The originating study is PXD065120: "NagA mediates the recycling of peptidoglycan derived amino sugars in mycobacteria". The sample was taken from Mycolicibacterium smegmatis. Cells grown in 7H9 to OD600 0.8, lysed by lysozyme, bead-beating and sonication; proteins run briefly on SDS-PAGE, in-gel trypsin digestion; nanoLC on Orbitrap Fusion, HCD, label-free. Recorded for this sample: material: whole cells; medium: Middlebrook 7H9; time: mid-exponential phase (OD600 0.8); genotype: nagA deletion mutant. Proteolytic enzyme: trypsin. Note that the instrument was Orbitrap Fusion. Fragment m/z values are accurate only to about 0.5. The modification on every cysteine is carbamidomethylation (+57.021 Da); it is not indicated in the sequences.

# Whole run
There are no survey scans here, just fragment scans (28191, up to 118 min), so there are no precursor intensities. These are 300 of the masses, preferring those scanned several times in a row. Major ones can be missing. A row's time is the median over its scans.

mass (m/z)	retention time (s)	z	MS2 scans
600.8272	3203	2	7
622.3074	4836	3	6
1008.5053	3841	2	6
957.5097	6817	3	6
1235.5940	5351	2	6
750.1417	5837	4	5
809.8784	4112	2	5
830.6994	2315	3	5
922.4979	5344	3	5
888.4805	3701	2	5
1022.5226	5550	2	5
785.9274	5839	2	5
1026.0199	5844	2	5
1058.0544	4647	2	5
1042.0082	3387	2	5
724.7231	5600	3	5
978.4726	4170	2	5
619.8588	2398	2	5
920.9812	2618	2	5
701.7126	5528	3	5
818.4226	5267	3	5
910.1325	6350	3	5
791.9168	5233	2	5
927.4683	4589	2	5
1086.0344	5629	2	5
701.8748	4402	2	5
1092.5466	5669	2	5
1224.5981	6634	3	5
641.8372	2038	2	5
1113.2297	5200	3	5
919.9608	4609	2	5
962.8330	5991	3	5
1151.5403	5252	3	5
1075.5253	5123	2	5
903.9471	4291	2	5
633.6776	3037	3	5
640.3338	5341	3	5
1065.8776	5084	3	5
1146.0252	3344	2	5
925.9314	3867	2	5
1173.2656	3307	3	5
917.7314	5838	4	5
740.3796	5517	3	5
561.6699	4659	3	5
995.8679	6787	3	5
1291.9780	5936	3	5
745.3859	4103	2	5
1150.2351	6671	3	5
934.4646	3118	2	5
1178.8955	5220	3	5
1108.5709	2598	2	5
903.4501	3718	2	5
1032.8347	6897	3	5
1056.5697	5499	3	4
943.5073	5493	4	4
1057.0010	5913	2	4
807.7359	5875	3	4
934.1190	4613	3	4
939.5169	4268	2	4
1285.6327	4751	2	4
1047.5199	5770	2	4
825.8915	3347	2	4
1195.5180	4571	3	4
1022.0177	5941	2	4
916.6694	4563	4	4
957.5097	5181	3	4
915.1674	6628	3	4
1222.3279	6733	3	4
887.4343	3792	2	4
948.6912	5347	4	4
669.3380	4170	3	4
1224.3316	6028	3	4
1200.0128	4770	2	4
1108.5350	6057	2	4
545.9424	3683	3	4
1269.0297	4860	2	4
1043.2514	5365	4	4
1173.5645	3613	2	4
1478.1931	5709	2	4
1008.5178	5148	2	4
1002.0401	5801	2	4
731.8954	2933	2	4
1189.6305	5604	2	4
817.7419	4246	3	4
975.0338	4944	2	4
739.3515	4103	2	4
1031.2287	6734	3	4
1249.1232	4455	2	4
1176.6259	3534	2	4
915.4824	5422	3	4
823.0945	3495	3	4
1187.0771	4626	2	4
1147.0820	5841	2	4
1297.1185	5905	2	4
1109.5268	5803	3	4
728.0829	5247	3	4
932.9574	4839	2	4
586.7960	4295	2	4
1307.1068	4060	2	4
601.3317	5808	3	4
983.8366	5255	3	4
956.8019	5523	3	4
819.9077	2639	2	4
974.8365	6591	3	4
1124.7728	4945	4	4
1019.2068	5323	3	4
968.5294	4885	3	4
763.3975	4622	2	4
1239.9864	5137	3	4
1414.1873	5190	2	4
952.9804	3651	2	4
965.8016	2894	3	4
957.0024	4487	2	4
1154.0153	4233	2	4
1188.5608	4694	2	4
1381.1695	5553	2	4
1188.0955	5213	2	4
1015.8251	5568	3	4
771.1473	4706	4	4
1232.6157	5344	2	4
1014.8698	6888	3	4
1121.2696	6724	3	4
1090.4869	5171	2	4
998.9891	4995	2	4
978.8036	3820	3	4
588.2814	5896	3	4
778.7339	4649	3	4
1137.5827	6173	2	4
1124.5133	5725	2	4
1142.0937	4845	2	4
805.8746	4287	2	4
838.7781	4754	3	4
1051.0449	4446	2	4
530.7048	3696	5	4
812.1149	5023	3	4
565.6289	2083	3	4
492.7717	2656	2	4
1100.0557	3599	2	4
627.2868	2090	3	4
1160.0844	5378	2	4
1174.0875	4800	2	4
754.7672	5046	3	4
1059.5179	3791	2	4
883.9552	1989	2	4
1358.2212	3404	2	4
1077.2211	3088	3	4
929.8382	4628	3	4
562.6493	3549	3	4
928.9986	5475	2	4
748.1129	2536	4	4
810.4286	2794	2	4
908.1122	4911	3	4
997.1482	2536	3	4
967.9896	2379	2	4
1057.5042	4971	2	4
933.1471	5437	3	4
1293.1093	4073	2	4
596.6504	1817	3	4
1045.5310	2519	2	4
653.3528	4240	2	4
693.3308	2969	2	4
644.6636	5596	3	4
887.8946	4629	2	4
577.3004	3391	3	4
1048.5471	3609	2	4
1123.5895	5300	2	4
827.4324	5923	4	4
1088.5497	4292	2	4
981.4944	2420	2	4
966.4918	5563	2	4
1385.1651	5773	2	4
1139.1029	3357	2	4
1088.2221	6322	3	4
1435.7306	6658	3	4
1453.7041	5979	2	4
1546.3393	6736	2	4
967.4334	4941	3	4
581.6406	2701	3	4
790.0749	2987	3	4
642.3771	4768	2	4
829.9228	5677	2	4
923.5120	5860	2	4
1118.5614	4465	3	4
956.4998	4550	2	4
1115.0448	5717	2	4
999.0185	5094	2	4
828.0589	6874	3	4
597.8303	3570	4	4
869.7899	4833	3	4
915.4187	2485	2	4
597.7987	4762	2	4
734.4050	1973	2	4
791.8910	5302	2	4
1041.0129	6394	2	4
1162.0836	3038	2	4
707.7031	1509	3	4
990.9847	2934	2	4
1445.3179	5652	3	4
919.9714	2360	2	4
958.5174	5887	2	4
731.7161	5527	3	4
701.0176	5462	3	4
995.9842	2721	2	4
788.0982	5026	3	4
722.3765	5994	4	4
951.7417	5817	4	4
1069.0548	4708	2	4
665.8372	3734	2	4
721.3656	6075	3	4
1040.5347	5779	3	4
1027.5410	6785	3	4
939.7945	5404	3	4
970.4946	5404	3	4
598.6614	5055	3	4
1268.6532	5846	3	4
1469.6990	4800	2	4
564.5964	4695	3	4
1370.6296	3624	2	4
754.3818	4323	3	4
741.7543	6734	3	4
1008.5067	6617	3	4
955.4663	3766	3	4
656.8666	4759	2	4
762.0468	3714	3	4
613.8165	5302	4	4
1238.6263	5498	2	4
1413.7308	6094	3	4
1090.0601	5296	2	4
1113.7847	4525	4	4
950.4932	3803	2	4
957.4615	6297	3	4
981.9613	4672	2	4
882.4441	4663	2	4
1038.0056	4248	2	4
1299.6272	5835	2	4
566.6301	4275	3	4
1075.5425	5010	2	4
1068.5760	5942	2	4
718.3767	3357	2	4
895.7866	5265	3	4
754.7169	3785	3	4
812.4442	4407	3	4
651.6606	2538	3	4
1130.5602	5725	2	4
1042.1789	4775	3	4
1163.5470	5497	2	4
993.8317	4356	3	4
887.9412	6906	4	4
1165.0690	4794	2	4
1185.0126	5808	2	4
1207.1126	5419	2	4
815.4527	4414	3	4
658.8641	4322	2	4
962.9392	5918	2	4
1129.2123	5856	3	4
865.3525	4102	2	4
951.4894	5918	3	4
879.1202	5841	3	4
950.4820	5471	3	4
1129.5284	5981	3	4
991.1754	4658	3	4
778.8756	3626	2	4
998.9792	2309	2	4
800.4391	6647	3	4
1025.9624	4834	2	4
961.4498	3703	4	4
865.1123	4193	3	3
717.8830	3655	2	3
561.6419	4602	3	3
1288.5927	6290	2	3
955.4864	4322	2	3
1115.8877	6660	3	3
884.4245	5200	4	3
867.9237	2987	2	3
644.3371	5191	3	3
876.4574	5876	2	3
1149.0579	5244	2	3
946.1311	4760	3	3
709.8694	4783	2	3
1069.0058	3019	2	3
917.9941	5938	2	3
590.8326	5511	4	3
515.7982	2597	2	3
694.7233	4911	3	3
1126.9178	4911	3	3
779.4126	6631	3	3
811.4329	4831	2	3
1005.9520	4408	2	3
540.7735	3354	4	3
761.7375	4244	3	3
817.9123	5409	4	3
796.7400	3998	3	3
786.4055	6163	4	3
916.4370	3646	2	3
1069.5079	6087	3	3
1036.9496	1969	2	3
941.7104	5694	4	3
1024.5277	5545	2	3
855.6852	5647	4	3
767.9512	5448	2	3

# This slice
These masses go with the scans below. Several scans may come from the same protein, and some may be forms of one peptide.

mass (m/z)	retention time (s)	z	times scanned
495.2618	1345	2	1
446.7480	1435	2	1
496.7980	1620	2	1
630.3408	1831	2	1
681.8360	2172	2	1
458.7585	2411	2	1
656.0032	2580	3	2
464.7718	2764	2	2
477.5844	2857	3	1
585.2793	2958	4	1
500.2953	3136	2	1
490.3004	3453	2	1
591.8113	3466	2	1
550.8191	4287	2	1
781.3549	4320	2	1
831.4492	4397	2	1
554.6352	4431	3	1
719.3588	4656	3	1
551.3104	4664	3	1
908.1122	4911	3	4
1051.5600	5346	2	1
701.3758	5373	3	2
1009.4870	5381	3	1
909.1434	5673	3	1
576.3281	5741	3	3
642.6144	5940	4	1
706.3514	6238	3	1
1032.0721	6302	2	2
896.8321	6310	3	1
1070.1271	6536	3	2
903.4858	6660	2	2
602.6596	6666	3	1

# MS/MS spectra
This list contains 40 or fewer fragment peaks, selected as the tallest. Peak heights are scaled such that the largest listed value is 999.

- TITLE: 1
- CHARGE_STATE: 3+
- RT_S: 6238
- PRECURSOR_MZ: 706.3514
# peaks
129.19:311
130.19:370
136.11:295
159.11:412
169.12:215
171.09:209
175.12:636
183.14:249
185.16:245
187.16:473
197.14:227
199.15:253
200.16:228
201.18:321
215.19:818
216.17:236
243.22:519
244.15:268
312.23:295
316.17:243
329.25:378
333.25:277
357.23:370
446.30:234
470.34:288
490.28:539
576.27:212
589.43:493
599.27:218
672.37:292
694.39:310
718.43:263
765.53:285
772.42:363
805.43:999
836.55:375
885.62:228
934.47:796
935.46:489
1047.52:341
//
Likeliest peptide: ELIGGELAESALESEVWER
Reliability: 99%
From: glycogen phosphorylase (MSMEG_4915, A0R1Y2)
Fragment annotation:
159.11,W immonium
175.12,y1
215.19,a2
243.22,b2
470.34,b5
490.28,y3
589.43,y4
599.27,b6
694.39,b7-H2O or y12-H2O²⁺
718.43,y5
805.43,y6
934.47,y7
935.46,y7 M+1
1047.52,y8

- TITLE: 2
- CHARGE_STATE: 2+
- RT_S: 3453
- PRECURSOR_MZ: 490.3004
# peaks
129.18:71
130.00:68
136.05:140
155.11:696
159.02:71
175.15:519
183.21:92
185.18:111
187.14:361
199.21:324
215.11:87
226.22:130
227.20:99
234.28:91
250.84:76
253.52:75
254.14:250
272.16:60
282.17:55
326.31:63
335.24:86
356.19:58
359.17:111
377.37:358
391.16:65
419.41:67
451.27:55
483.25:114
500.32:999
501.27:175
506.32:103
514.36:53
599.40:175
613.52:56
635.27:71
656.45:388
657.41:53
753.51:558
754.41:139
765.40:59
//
Likeliest peptide: LLPGVPLDR
Reliability: 99%
From: glycogen phosphorylase (MSMEG_4915, A0R1Y2)
Fragment annotation:
175.15,y1
199.21,a2
227.20,b2
250.84,y4²⁺
272.16,y2-H2O
377.37,y7²⁺
483.25,y4-NH3
500.32,y4
501.27,y4 M+1
599.40,y5
656.45,y6
657.41,y6 M+1
753.51,y7
754.41,y7 M+1

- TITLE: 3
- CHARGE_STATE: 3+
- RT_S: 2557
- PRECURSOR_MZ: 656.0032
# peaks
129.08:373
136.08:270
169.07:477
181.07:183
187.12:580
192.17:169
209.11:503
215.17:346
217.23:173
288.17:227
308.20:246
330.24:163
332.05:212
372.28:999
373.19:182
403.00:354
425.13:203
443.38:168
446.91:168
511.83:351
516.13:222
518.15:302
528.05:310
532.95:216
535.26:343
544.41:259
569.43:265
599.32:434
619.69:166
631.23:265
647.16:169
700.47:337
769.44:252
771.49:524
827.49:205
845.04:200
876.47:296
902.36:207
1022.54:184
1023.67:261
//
Likeliest peptide: VDDTDAIVDPVKVPM(+15.99)AHK
Reliability: 90%
From: glycogen phosphorylase (MSMEG_4915, A0R1Y2)
Fragment annotation:
129.08,y1-H2O
187.12,a2
215.17,b2
330.24,b3
511.83,y9²⁺
569.43,y10²⁺
599.32,y5
876.47,y16²⁺
1022.54,y9

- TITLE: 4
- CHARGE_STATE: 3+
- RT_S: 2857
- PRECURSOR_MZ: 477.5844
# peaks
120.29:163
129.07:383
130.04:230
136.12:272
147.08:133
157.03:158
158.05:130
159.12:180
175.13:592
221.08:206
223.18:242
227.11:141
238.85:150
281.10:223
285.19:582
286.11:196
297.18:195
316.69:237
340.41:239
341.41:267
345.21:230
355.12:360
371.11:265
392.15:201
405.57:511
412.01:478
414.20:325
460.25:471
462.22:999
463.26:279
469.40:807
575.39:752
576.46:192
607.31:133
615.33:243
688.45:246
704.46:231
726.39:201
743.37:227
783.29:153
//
Likeliest peptide: QGHEYQLLSSLR
Reliability: 90%
From: Transcriptional regulator, XRE family (MSMEI_6103, I7GG98)
Fragment annotation:
136.12,Y immonium
175.13,y1
345.21,y6²⁺
462.22,y4
463.26,y4 M+1
575.39,y5
576.46,y5 M+1
615.33,b5
688.45,y6
743.37,b6

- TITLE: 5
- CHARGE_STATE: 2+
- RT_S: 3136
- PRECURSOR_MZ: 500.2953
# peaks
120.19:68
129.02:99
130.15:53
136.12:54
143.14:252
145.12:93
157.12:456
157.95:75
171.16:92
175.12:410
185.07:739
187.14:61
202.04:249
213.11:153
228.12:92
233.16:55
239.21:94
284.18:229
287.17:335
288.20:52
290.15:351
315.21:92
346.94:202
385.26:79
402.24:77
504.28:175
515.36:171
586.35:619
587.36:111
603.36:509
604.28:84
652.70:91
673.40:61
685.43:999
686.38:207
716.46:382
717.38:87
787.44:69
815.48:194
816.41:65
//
Likeliest peptide: ALVIVVDDR
Reliability: 99%
From: Molybdopterin biosynthesis protein (MSMEG_5485, A0R3I5)
Fragment annotation:
157.12,a2 or y1-H2O
175.12,y1
185.07,b2
284.18,b3
290.15,y2
504.28,y4
603.36,y5
604.28,y5 M+1
716.46,y6
717.38,y6 M+1
815.48,y7
816.41,y7 M+1

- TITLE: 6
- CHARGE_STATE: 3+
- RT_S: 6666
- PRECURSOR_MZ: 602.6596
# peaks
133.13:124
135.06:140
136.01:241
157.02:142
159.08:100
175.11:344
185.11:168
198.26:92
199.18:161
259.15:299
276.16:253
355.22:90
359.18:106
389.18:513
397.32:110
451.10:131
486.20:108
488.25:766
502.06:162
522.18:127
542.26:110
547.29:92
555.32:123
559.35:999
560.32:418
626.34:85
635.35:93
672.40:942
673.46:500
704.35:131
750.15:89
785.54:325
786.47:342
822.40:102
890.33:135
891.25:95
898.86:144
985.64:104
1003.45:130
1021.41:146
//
Likeliest peptide: YGDDALDASLLLAVLTR
Reliability: 99%
From: Trehalase (MSMEG_4535, A0R0W9)
Fragment annotation:
136.01,Y immonium
157.02,y1-H2O
175.11,y1
259.15,y2-NH3
276.16,y2
389.18,y3
451.10,b4
488.25,y4
522.18,b5
559.35,y5
560.32,y5 M+1
635.35,b6
672.40,y6
673.46,y6 M+1
750.15,b7
785.54,y7
822.40,y16²⁺
890.33,b9-H2O
891.25,b9-H2O M+1
985.64,y9
1003.45,b10-H2O
1021.41,b10

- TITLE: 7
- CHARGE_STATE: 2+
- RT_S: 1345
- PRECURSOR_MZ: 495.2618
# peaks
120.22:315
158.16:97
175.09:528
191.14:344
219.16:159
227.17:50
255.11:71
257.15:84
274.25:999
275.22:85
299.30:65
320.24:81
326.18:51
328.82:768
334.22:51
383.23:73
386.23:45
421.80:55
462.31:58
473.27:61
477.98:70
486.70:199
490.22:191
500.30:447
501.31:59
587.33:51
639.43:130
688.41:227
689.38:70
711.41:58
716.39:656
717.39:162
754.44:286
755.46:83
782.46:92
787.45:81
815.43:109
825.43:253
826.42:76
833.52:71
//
Likeliest peptide: FADRPEVR
Reliability: 99%
From: glycogen phosphorylase (MSMEG_4915, A0R1Y2)
Fragment annotation:
158.16,y1-NH3
175.09,y1
191.14,a2
219.16,b2
257.15,y2-NH3
274.25,y2
328.82,y5²⁺
334.22,b3
421.80,y7²⁺
462.31,a4
473.27,b4-NH3
490.22,b4
500.30,y4
501.31,y4 M+1
587.33,b5
639.43,y5-NH3
688.41,a6
716.39,b6
717.39,b6 M+1
754.44,y6-NH3
755.46,y6-NH3 M+1
787.45,a7
815.43,b7
825.43,y7-NH3
826.42,y7-NH3 M+1

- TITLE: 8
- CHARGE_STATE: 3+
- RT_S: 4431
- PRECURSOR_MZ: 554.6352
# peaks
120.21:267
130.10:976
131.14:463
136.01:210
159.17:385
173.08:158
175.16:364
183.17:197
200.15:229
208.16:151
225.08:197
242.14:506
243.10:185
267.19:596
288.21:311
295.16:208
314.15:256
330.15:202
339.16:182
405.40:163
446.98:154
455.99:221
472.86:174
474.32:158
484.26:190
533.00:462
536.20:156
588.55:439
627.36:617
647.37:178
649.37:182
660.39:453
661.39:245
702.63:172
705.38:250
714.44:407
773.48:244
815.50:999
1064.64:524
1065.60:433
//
Likeliest peptide: LQQVEPGHLWWIR
Reliability: 99%
From: glycogen phosphorylase (MSMEG_4915, A0R1Y2)
Fragment annotation:
159.17,W immonium
175.16,y1
225.08,b2-NH3
242.14,b2
288.21,y2
339.16,b6-H2O²⁺
455.99,y6²⁺
474.32,y3
484.26,y7²⁺
533.00,y8²⁺
660.39,y4
661.39,y4 M+1
773.48,y5
1064.64,y8
1065.60,y8 M+1

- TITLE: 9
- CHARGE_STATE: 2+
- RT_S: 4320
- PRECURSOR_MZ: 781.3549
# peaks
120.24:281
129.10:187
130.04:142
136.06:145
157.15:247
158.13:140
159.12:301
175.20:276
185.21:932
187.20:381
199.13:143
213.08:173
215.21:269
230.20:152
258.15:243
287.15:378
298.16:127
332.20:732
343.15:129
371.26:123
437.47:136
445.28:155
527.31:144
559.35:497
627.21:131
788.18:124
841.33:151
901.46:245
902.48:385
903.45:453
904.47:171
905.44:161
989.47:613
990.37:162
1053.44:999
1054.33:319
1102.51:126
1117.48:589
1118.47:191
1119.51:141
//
Likeliest peptide: IAFLPDYDM(+15.99)SM(+15.99)AR
Reliability: 99%
From: glycogen phosphorylase (MSMEG_4915, A0R1Y2)
Fragment annotation:
120.24,F immonium
136.06,Y immonium
157.15,a2 or y1-H2O
175.20,y1
185.21,b2
332.20,b3
445.28,b4
559.35,y9²⁺
627.21,y5
905.44,y7
1117.48,y9
1118.47,y9 M+1

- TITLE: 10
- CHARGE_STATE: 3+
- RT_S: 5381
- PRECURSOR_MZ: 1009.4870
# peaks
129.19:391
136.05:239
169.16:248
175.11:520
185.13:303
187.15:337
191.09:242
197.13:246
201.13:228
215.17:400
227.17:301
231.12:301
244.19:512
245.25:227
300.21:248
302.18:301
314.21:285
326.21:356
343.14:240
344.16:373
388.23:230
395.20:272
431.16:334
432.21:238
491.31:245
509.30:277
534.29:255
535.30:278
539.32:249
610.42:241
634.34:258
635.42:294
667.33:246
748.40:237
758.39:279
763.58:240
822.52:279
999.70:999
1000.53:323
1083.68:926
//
Likeliest peptide: AFTEIEGLPAPEVFHMNEGHAGFLGAER
Reliability: 60%
Could also be: something else [40%]
From: glycogen phosphorylase (MSMEG_4915, A0R1Y2), if the peptide is right
Fragment annotation:
175.11,y1
191.09,a2
201.13,b2-H2O
302.18,b3-H2O
431.16,b4-H2O or b8²⁺
509.30,y14³⁺
534.29,a5
634.34,y17³⁺
748.40,b7
763.58,y14²⁺
999.70,y18²⁺
1083.68,y20²⁺

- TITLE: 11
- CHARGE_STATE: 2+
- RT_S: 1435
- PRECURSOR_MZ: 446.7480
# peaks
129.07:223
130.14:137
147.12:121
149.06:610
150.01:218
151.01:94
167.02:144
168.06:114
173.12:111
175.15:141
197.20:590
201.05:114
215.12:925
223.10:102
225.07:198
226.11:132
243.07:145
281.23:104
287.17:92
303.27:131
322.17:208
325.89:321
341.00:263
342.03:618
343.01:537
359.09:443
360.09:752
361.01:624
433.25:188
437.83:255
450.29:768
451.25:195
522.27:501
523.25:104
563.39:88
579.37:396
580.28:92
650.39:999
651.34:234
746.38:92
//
Likeliest peptide: ELAEFRK
Reliability: 99%
From: glycogen phosphorylase (MSMEG_4915, A0R1Y2)
Fragment annotation:
129.07,y1-H2O
147.12,y1
215.12,a2
225.07,b2-H2O
243.07,b2
303.27,y2
325.89,y5²⁺
433.25,y3-NH3
437.83,precursor-H2O²⁺
450.29,y3
451.25,y3 M+1
579.37,y4
580.28,y4 M+1
650.39,y5
651.34,y5 M+1
746.38,b6

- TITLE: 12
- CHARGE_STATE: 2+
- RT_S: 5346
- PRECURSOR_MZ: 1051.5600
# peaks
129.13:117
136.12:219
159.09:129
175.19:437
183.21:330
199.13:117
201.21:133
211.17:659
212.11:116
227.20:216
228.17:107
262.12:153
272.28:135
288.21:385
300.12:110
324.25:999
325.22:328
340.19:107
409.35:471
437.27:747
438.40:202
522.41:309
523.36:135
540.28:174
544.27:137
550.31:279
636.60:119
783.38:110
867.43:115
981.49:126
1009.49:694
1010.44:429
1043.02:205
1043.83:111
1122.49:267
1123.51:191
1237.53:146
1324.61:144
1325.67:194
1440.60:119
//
Likeliest peptide: IPLLLLDSDIPENEHDLR
Reliability: 99%
From: glycogen phosphorylase (MSMEG_4915, A0R1Y2)
Fragment annotation:
175.19,y1
183.21,a2
211.17,b2
288.21,y2
324.25,b3
409.35,a4
437.27,b4
438.40,b4 M+1
522.41,a5
540.28,y4
550.31,b5
783.38,y6
1009.49,y8
1010.44,y8 M+1
1122.49,y9
1123.51,y9 M+1
1237.53,y10
1324.61,y11

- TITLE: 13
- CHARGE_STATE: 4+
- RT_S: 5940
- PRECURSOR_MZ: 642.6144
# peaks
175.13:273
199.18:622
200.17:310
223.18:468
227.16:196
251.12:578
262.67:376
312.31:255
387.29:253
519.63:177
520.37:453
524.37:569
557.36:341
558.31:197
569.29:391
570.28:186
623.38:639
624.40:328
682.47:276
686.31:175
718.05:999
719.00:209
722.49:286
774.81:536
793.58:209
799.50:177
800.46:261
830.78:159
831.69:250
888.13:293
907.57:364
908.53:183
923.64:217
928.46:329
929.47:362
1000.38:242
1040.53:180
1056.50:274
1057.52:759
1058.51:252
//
Likeliest peptide: HLGNFPQAFTHLALINAVVHVIR
Reliability: 99%
From: Trehalase (MSMEG_4535, A0R0W9)
Fragment annotation:
175.13,y1
223.18,a2
251.12,b2
262.67,y4²⁺
312.31,y5²⁺
387.29,y3
519.63,y14³⁺
524.37,y4
557.36,b10²⁺
569.29,b5
570.28,b5 M+1
623.38,y5
624.40,y5 M+1
682.47,b12²⁺
718.05,b13²⁺
722.49,y6
774.81,b14²⁺
793.58,y7
830.78,b15²⁺
907.57,y8
908.53,y8 M+1
923.64,b17²⁺
1000.38,y18²⁺

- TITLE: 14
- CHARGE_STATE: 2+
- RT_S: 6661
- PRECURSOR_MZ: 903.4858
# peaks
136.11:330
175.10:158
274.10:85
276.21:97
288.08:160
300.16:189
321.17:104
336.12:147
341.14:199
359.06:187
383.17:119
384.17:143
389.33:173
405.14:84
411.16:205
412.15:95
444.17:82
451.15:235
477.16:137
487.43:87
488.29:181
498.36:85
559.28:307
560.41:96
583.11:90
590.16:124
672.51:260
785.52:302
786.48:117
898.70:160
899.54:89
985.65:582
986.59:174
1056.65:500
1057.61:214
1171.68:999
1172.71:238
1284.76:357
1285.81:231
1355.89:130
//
Same neutral mass as scan 6, in a different charge state and at about the same time. The peaks in common include that scan's y1, y2, y3, y4, y5, y6, y7 and y9.
Likeliest peptide: YGDDALDASLLLAVLTR
Reliability: 99%
From: Trehalase (MSMEG_4535, A0R0W9)
Fragment annotation:
175.10,y1
276.21,y2
336.12,b3
389.33,y3
451.15,b4
488.29,y4
559.28,y5
560.41,y5 M+1
672.51,y6
785.52,y7
786.48,y7 M+1
898.70,y8
899.54,y8 M+1
985.65,y9
986.59,y9 M+1
1056.65,y10
1057.61,y10 M+1
1171.68,y11
1172.71,y11 M+1
1284.76,y12
1285.81,y12 M+1
1355.89,y13

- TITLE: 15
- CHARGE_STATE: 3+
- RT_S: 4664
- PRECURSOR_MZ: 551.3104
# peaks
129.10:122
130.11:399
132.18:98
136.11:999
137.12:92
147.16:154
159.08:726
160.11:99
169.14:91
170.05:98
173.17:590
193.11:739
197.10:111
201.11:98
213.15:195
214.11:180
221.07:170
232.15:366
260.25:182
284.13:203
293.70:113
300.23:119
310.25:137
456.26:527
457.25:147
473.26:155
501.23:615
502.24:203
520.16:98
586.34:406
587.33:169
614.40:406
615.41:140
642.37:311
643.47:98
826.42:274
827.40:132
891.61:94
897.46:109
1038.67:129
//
Likeliest peptide: SREQIPDALWPVLK
Reliability: 99%
From: Trehalase (MSMEG_4535, A0R0W9)
Fragment annotation:
129.10,y1-H2O
130.11,y1-NH3
147.16,y1
159.08,W immonium
260.25,y2
456.26,y4
457.25,y4 M+1
473.26,a4
501.23,b4
502.24,b4 M+1
520.16,y9²⁺
586.34,a5
614.40,b5
615.41,b5 M+1
642.37,y5
643.47,y5 M+1
826.42,b7
827.40,b7 M+1
897.46,b8
1038.67,y9

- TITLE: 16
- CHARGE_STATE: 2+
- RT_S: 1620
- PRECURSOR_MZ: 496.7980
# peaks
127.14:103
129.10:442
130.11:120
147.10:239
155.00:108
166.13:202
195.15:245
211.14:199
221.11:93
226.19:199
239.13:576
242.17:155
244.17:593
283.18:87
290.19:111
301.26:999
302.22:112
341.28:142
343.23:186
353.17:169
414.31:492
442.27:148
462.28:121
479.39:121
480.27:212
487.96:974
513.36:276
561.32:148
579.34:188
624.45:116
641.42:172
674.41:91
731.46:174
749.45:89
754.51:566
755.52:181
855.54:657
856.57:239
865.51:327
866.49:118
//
Likeliest peptide: HTLQVLGPK
Reliability: 99%
From: glycogen phosphorylase (MSMEG_4915, A0R1Y2)
Fragment annotation:
129.10,y1-H2O
147.10,y1
211.14,a2
221.11,b2-H2O
226.19,y2-H2O
239.13,b2
244.17,y2
283.18,y3-H2O
290.19,b5²⁺
301.26,y3
414.31,y4
462.28,b4-H2O
480.27,b4
487.96,precursor-H2O²⁺
513.36,y5
561.32,b5-H2O
579.34,b5
641.42,y6
674.41,b6-H2O
731.46,b7-H2O
749.45,b7
754.51,y7
755.52,y7 M+1
855.54,y8
856.57,y8 M+1

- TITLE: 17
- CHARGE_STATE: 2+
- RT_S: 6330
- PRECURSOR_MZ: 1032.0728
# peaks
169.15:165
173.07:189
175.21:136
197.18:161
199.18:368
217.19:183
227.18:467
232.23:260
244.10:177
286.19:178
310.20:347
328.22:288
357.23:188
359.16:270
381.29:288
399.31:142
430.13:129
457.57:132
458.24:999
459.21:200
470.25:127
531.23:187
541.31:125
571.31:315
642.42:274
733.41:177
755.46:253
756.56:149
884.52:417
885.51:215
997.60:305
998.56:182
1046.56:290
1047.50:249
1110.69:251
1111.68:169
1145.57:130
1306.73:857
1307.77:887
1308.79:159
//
Likeliest peptide: LLTAADGDPVLIELALPEGR
Reliability: 99%
From: glycogen phosphorylase (MSMEG_4915, A0R1Y2)
Fragment annotation:
175.21,y1
199.18,a2
227.18,b2
232.23,y2
310.20,b3-H2O
328.22,b3
381.29,b4-H2O
399.31,b4
458.24,y4
459.21,y4 M+1
470.25,b5
571.31,y5
642.42,y6 or b7
755.46,y7
756.56,y7 M+1
884.52,y8
885.51,y8 M+1
997.60,y9
998.56,y9 M+1
1110.69,y10
1111.68,y10 M+1
1306.73,y12

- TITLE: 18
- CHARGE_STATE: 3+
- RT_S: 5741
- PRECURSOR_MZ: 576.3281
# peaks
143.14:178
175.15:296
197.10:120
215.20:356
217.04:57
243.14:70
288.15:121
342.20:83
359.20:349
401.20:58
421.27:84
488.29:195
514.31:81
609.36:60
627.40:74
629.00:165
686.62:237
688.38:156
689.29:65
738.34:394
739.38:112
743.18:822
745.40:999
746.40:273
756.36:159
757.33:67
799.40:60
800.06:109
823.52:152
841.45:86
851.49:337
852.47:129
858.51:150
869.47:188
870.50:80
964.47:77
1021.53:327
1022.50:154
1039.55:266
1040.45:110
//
Likeliest peptide: ELLDRELLGISEALR
Reliability: 99%
From: Molybdopterin biosynthesis protein (MSMEG_5485, A0R3I5)
Fragment annotation:
175.15,y1
215.20,a2
243.14,b2
288.15,y2
342.20,y3-NH3
359.20,y3
488.29,y4
609.36,b5-H2O
627.40,b5
629.00,y11²⁺
686.62,y12²⁺
688.38,y6
689.29,y6 M+1
738.34,b6-H2O
743.18,y13²⁺
745.40,y7
746.40,y7 M+1
756.36,b6
757.33,b6 M+1
799.40,y14²⁺
841.45,y8-NH3 or a7
851.49,b7-H2O
852.47,b7-H2O M+1
858.51,y8
869.47,b7
870.50,b7 M+1
964.47,b8-H2O
1021.53,b9-H2O
1022.50,b9-H2O M+1
1039.55,b9
1040.45,b9 M+1

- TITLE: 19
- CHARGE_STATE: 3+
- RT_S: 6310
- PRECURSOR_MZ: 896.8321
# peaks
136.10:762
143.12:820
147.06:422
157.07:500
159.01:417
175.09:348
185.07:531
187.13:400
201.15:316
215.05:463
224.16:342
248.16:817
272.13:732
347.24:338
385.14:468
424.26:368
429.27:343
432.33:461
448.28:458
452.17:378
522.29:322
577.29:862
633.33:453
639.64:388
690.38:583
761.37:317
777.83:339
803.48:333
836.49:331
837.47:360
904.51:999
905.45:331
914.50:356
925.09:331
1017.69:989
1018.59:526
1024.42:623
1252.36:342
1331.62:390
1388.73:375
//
Likeliest peptide: AAELATAAHPVLADGPSVLTLLETVTK
Reliability: 99%
From: DUF3071 domain-containing protein (MSMEI_5535, I7FL03)
Fragment annotation:
143.12,b2
147.06,y1
248.16,y2
272.13,b3
347.24,y3
385.14,b4
448.28,y4
577.29,y5
690.38,y6
803.48,y7
836.49,b18²⁺ or b9
904.51,y8
905.45,y8 M+1
1017.69,y9
1018.59,y9 M+1
1331.62,b14
1388.73,b15

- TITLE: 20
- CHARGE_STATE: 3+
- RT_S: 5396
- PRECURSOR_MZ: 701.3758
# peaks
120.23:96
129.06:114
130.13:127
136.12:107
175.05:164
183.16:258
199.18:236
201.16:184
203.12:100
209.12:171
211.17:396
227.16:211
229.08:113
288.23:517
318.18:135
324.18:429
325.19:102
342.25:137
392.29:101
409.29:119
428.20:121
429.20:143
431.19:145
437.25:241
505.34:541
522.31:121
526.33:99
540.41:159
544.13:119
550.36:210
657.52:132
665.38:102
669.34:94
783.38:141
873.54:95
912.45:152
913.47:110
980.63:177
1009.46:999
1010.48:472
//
Same neutral mass as scan 12, at another charge. Recurring here: that scan's b3, b4, b5, y1, y2, y4, y6 and y8.
Likeliest peptide: IPLLLLDSDIPENEHDLR
Reliability: 99%
From: glycogen phosphorylase (MSMEG_4915, A0R1Y2)
Fragment annotation:
175.05,y1
183.16,a2
211.17,b2
288.23,y2
324.18,b3
392.29,y6²⁺
409.29,a4
437.25,b4
505.34,y8²⁺
522.31,y4-H2O
540.41,y4
550.36,b5
669.34,y5
783.38,y6
912.45,y7
913.47,y7 M+1
980.63,b9
1009.46,y8
1010.48,y8 M+1

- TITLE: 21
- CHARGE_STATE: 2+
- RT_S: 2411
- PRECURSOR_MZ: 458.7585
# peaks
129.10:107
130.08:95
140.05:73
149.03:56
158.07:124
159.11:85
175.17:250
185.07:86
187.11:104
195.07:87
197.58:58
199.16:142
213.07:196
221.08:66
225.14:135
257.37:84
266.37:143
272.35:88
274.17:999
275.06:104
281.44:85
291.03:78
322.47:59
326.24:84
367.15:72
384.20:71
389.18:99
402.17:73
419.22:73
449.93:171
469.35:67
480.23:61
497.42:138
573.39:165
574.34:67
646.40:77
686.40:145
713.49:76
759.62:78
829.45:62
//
Likeliest peptide: ETLIADVR
Reliability: 99%
From: glycogen phosphorylase (MSMEG_4915, A0R1Y2)
Fragment annotation:
158.07,y1-NH3
175.17,y1
213.07,b2-H2O
274.17,y2
326.24,b3-H2O
389.18,y3
449.93,precursor-H2O²⁺
573.39,y5
574.34,y5 M+1
686.40,y6

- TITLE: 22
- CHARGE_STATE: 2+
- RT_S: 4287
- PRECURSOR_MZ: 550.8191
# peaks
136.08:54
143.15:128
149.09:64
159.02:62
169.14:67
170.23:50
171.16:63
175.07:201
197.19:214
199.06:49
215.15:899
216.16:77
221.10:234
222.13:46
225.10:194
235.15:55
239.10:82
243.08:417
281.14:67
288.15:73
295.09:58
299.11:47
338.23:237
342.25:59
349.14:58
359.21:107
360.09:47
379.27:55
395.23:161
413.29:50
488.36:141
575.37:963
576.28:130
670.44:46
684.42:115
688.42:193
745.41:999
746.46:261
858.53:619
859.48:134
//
Relative to scan 18, this peptide measures about 626.34 Da lighter. The peaks in common include that scan's b2, y1, y2, y3, y4, y6, y7 and y8. Moved by the same mass: that scan's b9 to 413.29 (b4 here).
Likeliest peptide: ELLGISEALR
Reliability: 99%
From: Molybdopterin biosynthesis protein (MSMEG_5485, A0R3I5)
Fragment annotation:
175.07,y1
215.15,a2
225.10,b2-H2O
243.08,b2
288.15,y2
338.23,b3-H2O
342.25,y3-NH3
359.21,y3
395.23,b4-H2O
413.29,b4
488.36,y4
575.37,y5
576.28,y5 M+1
670.44,y6-H2O
688.42,y6
745.41,y7
746.46,y7 M+1
858.53,y8
859.48,y8 M+1

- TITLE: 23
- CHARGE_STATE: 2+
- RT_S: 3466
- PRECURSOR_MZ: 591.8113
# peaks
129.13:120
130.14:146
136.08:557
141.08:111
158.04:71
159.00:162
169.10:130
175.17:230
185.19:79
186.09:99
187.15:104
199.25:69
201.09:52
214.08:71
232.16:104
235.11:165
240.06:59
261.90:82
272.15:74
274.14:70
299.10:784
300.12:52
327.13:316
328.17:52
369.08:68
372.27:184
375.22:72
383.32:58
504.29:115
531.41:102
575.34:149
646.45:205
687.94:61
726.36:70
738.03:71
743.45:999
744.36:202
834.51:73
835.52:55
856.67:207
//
Likeliest peptide: YYLPAAESLR
Reliability: 99%
From: glycogen phosphorylase (MSMEG_4915, A0R1Y2)
Fragment annotation:
158.04,y1-NH3
175.17,y1
299.10,a2
327.13,b2
372.27,y7²⁺
375.22,y3
504.29,y4
575.34,y5
646.45,y6
726.36,y7-NH3
743.45,y7
744.36,y7 M+1
856.67,y8

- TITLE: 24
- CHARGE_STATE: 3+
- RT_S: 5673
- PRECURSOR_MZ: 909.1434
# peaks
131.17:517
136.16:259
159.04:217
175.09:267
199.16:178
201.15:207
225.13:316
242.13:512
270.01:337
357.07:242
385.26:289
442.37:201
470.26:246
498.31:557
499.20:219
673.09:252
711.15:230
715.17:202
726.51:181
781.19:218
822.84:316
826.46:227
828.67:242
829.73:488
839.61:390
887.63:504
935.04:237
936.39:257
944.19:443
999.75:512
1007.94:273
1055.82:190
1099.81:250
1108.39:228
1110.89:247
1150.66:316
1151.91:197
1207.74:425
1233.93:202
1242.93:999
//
Likeliest peptide: LQPGDSLQIDGEGAHGPVDLVELPIR
Reliability: 99%
From: Transcriptional regulator, XRE family (MSMEI_6103, I7GG98)
Fragment annotation:
175.09,y1
225.13,b2-NH3
242.13,b2
385.26,y3
498.31,y4
499.20,y4 M+1
673.09,y12²⁺
726.51,y6
829.73,y16²⁺
839.61,y7
887.63,y17²⁺
935.04,b19-H2O²⁺ or y18-H2O²⁺
944.19,y18²⁺ or b19²⁺
1007.94,y19²⁺
1108.39,y21²⁺
1150.66,y10
1207.74,y11
1242.93,y24²⁺

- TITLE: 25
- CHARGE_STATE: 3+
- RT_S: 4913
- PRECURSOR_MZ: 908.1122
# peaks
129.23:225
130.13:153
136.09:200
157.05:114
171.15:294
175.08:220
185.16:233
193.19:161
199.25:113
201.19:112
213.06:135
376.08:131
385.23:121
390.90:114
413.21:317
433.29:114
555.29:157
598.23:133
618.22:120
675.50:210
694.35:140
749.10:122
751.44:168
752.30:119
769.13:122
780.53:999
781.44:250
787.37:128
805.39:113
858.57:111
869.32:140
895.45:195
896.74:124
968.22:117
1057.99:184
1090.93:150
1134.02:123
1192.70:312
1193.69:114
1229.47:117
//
Likeliest peptide: QSLTADGWQHENYPSLDPQGLPLR
Reliability: 90%
From: glycogen phosphorylase (MSMEG_4915, A0R1Y2)
Fragment annotation:
136.09,Y immonium
157.05,y1-H2O
175.08,y1
193.19,y3²⁺
385.23,y3
390.90,y7²⁺
413.21,b4-NH3
555.29,y5
598.23,b6-H2O
675.50,b12-H2O²⁺
780.53,y7
781.44,y7 M+1
805.39,b14-H2O²⁺
895.45,y8
1192.70,y11
1193.69,y11 M+1

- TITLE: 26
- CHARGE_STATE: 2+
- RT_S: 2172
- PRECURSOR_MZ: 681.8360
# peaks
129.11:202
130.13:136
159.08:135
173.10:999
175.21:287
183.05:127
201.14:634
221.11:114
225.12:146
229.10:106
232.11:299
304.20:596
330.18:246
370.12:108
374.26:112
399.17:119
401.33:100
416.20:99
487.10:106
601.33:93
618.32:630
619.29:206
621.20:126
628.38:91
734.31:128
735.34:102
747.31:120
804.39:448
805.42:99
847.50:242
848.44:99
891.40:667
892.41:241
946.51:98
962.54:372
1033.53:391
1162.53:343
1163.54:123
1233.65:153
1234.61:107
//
Likeliest peptide: TVEAASGEPFGAAR
Reliability: 99%
From: glycogen phosphorylase (MSMEG_4915, A0R1Y2)
Fragment annotation:
173.10,a2
175.21,y1
183.05,b2-H2O
201.14,b2
229.10,y2-NH3
330.18,b3
374.26,y4
401.33,b4
601.33,y6-NH3
618.32,y6
619.29,y6 M+1
747.31,y7
804.39,y8
805.42,y8 M+1
891.40,y9
892.41,y9 M+1
962.54,y10
1033.53,y11
1162.53,y12
1163.54,y12 M+1

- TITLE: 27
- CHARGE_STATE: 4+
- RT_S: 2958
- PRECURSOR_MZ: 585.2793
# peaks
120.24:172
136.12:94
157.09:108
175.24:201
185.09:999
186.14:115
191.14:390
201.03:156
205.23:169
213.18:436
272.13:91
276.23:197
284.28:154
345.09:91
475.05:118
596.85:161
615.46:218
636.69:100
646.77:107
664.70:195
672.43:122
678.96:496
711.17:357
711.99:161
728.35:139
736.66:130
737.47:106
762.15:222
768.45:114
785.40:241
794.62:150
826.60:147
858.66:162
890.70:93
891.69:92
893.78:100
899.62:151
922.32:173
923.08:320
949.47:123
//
Likeliest peptide: VIAFGAEDDPSKFNM(+15.99)AHM(+15.99)GLR
Reliability: 90%
From: glycogen phosphorylase (MSMEG_4915, A0R1Y2)
Fragment annotation:
120.24,F immonium
157.09,y1-H2O
175.24,y1
185.09,a2
213.18,b2
284.28,b3
345.09,y3 or b7²⁺
711.17,y12²⁺
768.45,y13²⁺
785.40,b8-H2O
890.70,y15²⁺

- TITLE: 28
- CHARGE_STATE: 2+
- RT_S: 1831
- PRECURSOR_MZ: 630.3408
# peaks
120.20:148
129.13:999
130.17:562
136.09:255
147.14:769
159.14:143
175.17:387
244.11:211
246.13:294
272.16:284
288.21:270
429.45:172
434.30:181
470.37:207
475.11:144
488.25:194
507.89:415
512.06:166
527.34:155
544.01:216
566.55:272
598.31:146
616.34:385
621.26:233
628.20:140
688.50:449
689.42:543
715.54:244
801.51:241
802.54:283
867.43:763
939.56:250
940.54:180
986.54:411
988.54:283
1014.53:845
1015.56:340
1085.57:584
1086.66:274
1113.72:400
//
Likeliest peptide: GADVERPAAFVK
Reliability: 99%
From: Transcriptional regulator, XRE family (MSMEI_6103, I7GG98)
Fragment annotation:
120.20,F immonium
129.13,b2
147.14,y1
244.11,b3
246.13,y2
434.30,b9²⁺
507.89,b10²⁺
566.55,y10²⁺
621.26,precursor-H2O²⁺
628.20,b6
867.43,b9
1014.53,b10
1015.56,b10 M+1
1113.72,b11

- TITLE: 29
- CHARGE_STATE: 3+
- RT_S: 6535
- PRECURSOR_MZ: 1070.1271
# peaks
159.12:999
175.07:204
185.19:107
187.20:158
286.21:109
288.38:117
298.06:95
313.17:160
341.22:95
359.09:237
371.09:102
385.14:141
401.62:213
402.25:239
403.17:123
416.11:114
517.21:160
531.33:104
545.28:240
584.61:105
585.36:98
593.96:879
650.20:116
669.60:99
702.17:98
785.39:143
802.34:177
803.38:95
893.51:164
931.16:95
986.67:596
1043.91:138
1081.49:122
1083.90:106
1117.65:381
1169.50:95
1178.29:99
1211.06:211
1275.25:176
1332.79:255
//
Likeliest peptide: DGWWDEWFDGENGWEIPTADGLDDARR
Reliability: 99%
From: glycogen phosphorylase (MSMEG_4915, A0R1Y2)
Fragment annotation:
159.12,W immonium
175.07,y1
313.17,y2-H2O
359.09,b3
385.14,y3-NH3
401.62,y7²⁺
402.25,y3
517.21,y4
545.28,y10²⁺ or b4
593.96,y11²⁺
650.20,y12²⁺
785.39,y7-NH3
802.34,y7
803.38,y7 M+1
893.51,y16²⁺
986.67,y18²⁺
1043.91,y19²⁺
1117.65,y20²⁺
1169.50,y11-NH3
1275.25,y22²⁺
1332.79,y23²⁺

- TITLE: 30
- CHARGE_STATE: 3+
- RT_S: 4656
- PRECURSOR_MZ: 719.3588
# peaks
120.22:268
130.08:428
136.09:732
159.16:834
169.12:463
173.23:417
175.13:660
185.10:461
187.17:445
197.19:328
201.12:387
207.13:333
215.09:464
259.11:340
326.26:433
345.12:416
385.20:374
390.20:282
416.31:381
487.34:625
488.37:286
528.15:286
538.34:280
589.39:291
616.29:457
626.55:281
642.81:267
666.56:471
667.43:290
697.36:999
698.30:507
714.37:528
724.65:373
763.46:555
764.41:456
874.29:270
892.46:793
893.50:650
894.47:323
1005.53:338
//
Likeliest peptide: ERDPQAPVEELEFEAAIGR
Reliability: 99%
From: Transcriptional regulator, XRE family (MSMEI_6103, I7GG98)
Fragment annotation:
120.22,F immonium
173.23,y3²⁺
175.13,y1
201.12,b3²⁺
345.12,y3
416.31,y4
487.34,y5
616.29,y6
697.36,b6 or b12²⁺
763.46,y7
892.46,y8
1005.53,y9

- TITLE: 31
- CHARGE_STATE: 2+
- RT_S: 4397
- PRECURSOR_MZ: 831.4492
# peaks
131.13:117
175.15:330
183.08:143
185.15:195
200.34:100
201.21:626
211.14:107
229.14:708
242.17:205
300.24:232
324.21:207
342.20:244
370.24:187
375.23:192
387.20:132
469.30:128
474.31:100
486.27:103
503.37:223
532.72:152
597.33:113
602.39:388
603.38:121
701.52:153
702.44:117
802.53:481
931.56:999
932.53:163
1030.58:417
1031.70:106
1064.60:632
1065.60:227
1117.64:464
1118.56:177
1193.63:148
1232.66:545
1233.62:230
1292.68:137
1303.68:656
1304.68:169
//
The same neutral mass as scan 8, at another charge. The peaks in common include scan 8's b2, y1, y3, y8 and y8²⁺.
Likeliest peptide: LQQVEPGHLWWIR
Reliability: 99%
From: glycogen phosphorylase (MSMEG_4915, A0R1Y2)
Fragment annotation:
175.15,y1
242.17,b2
342.20,a3
370.24,b3
469.30,b4
474.31,y3
532.72,y8²⁺
597.33,y9²⁺
1064.60,y8
1065.60,y8 M+1
1193.63,y9
1292.68,y10

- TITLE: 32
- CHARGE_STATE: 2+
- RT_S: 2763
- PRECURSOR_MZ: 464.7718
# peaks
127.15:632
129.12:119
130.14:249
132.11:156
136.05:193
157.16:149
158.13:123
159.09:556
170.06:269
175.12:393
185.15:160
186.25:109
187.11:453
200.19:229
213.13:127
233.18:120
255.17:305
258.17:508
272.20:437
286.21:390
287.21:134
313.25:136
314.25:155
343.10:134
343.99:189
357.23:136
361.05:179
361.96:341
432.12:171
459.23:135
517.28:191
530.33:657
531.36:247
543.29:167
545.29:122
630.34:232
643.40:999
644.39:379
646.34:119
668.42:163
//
Likeliest peptide: VWIAQVGR
Reliability: 98%
From: glycogen phosphorylase (MSMEG_4915, A0R1Y2)
Fragment annotation:
157.16,y1-H2O
159.09,W immonium
175.12,y1
258.17,a2
286.21,b2
313.25,y3-H2O
314.25,y3-NH3
459.23,y4
530.33,y5
531.36,y5 M+1
643.40,y6
644.39,y6 M+1

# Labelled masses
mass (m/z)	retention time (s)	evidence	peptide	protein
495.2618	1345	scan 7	FADRPEVR	glycogen phosphorylase (A0R1Y2)
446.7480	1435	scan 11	ELAEFRK	glycogen phosphorylase (A0R1Y2)
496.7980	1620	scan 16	HTLQVLGPK	glycogen phosphorylase (A0R1Y2)
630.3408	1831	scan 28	GADVERPAAFVK	Transcriptional regulator, XRE family (I7GG98)
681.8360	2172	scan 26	TVEAASGEPFGAAR	glycogen phosphorylase (A0R1Y2)
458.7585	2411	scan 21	ETLIADVR	glycogen phosphorylase (A0R1Y2)
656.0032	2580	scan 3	VDDTDAIVDPVKVPM(+15.99)AHK	glycogen phosphorylase (A0R1Y2)
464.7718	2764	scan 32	VWIAQVGR	glycogen phosphorylase (A0R1Y2)
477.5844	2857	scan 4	QGHEYQLLSSLR	Transcriptional regulator, XRE family (I7GG98)
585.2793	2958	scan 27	VIAFGAEDDPSKFNM(+15.99)AHM(+15.99)GLR	glycogen phosphorylase (A0R1Y2)
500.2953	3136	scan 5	ALVIVVDDR	Molybdopterin biosynthesis protein (A0R3I5)
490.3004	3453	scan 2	LLPGVPLDR	glycogen phosphorylase (A0R1Y2)
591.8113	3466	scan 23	YYLPAAESLR	glycogen phosphorylase (A0R1Y2)
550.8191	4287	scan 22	ELLGISEALR	Molybdopterin biosynthesis protein (A0R3I5)
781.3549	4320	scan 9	IAFLPDYDM(+15.99)SM(+15.99)AR	glycogen phosphorylase (A0R1Y2)
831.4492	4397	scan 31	LQQVEPGHLWWIR	glycogen phosphorylase (A0R1Y2)
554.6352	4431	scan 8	LQQVEPGHLWWIR	glycogen phosphorylase (A0R1Y2)
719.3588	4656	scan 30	ERDPQAPVEELEFEAAIGR	Transcriptional regulator, XRE family (I7GG98)
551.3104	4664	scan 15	SREQIPDALWPVLK	MSMEG_4535
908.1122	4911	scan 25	QSLTADGWQHENYPSLDPQGLPLR	glycogen phosphorylase (A0R1Y2)
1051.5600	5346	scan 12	IPLLLLDSDIPENEHDLR	glycogen phosphorylase (A0R1Y2)
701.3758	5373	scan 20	IPLLLLDSDIPENEHDLR	glycogen phosphorylase (A0R1Y2)
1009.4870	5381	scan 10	AFTEIEGLPAPEVFHMNEGHAGFLGAER (uncertain)	glycogen phosphorylase (A0R1Y2), if the peptide is right
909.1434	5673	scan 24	LQPGDSLQIDGEGAHGPVDLVELPIR	Transcriptional regulator, XRE family (I7GG98)
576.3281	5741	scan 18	ELLDRELLGISEALR	Molybdopterin biosynthesis protein (A0R3I5)
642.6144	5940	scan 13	HLGNFPQAFTHLALINAVVHVIR	MSMEG_4535
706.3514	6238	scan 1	ELIGGELAESALESEVWER	glycogen phosphorylase (A0R1Y2)
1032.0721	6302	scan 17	LLTAADGDPVLIELALPEGR	glycogen phosphorylase (A0R1Y2)
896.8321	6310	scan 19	AAELATAAHPVLADGPSVLTLLETVTK	DUF3071 domain-containing protein (I7FL03)
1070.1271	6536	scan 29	DGWWDEWFDGENGWEIPTADGLDDARR	glycogen phosphorylase (A0R1Y2)
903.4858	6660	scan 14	YGDDALDASLLLAVLTR	MSMEG_4535
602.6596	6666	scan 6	YGDDALDASLLLAVLTR	MSMEG_4535

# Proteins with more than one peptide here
- Scans 1, 2, 3, 7, 8, 9, 11, 12, 16, 17, 20, 21, 23, 25, 26, 27, 29, 31 and 32: 17 peptides of glycogen phosphorylase (MSMEG_4915, A0R1Y2). These scans cover residues 162-205, 211-236, 352-381, 438-469, 474-481, 570-577, 580-592, 631-657, 695-703, 717-726, 728-748 and 802-819 of its 866 residues. Scan 10 may belong here too.
- Scans 4, 24, 28 and 30: 4 peptides of Transcriptional regulator, XRE family (MSMEI_6103, I7GG98). These scans cover residues 17-35, 94-105, 119-130 and 179-204 of its 216 residues.
- Scans 5, 18 and 22: 3 peptides of Molybdopterin biosynthesis protein (MSMEG_5485, A0R3I5). These scans cover residues 25-33 and 105-119 of its 178 residues.
- Scans 6, 13, 14 and 15: 3 peptides of Trehalase (MSMEG_4535, A0R0W9). These scans cover residues 423-436, 519-535 and 628-650 of its 668 residues.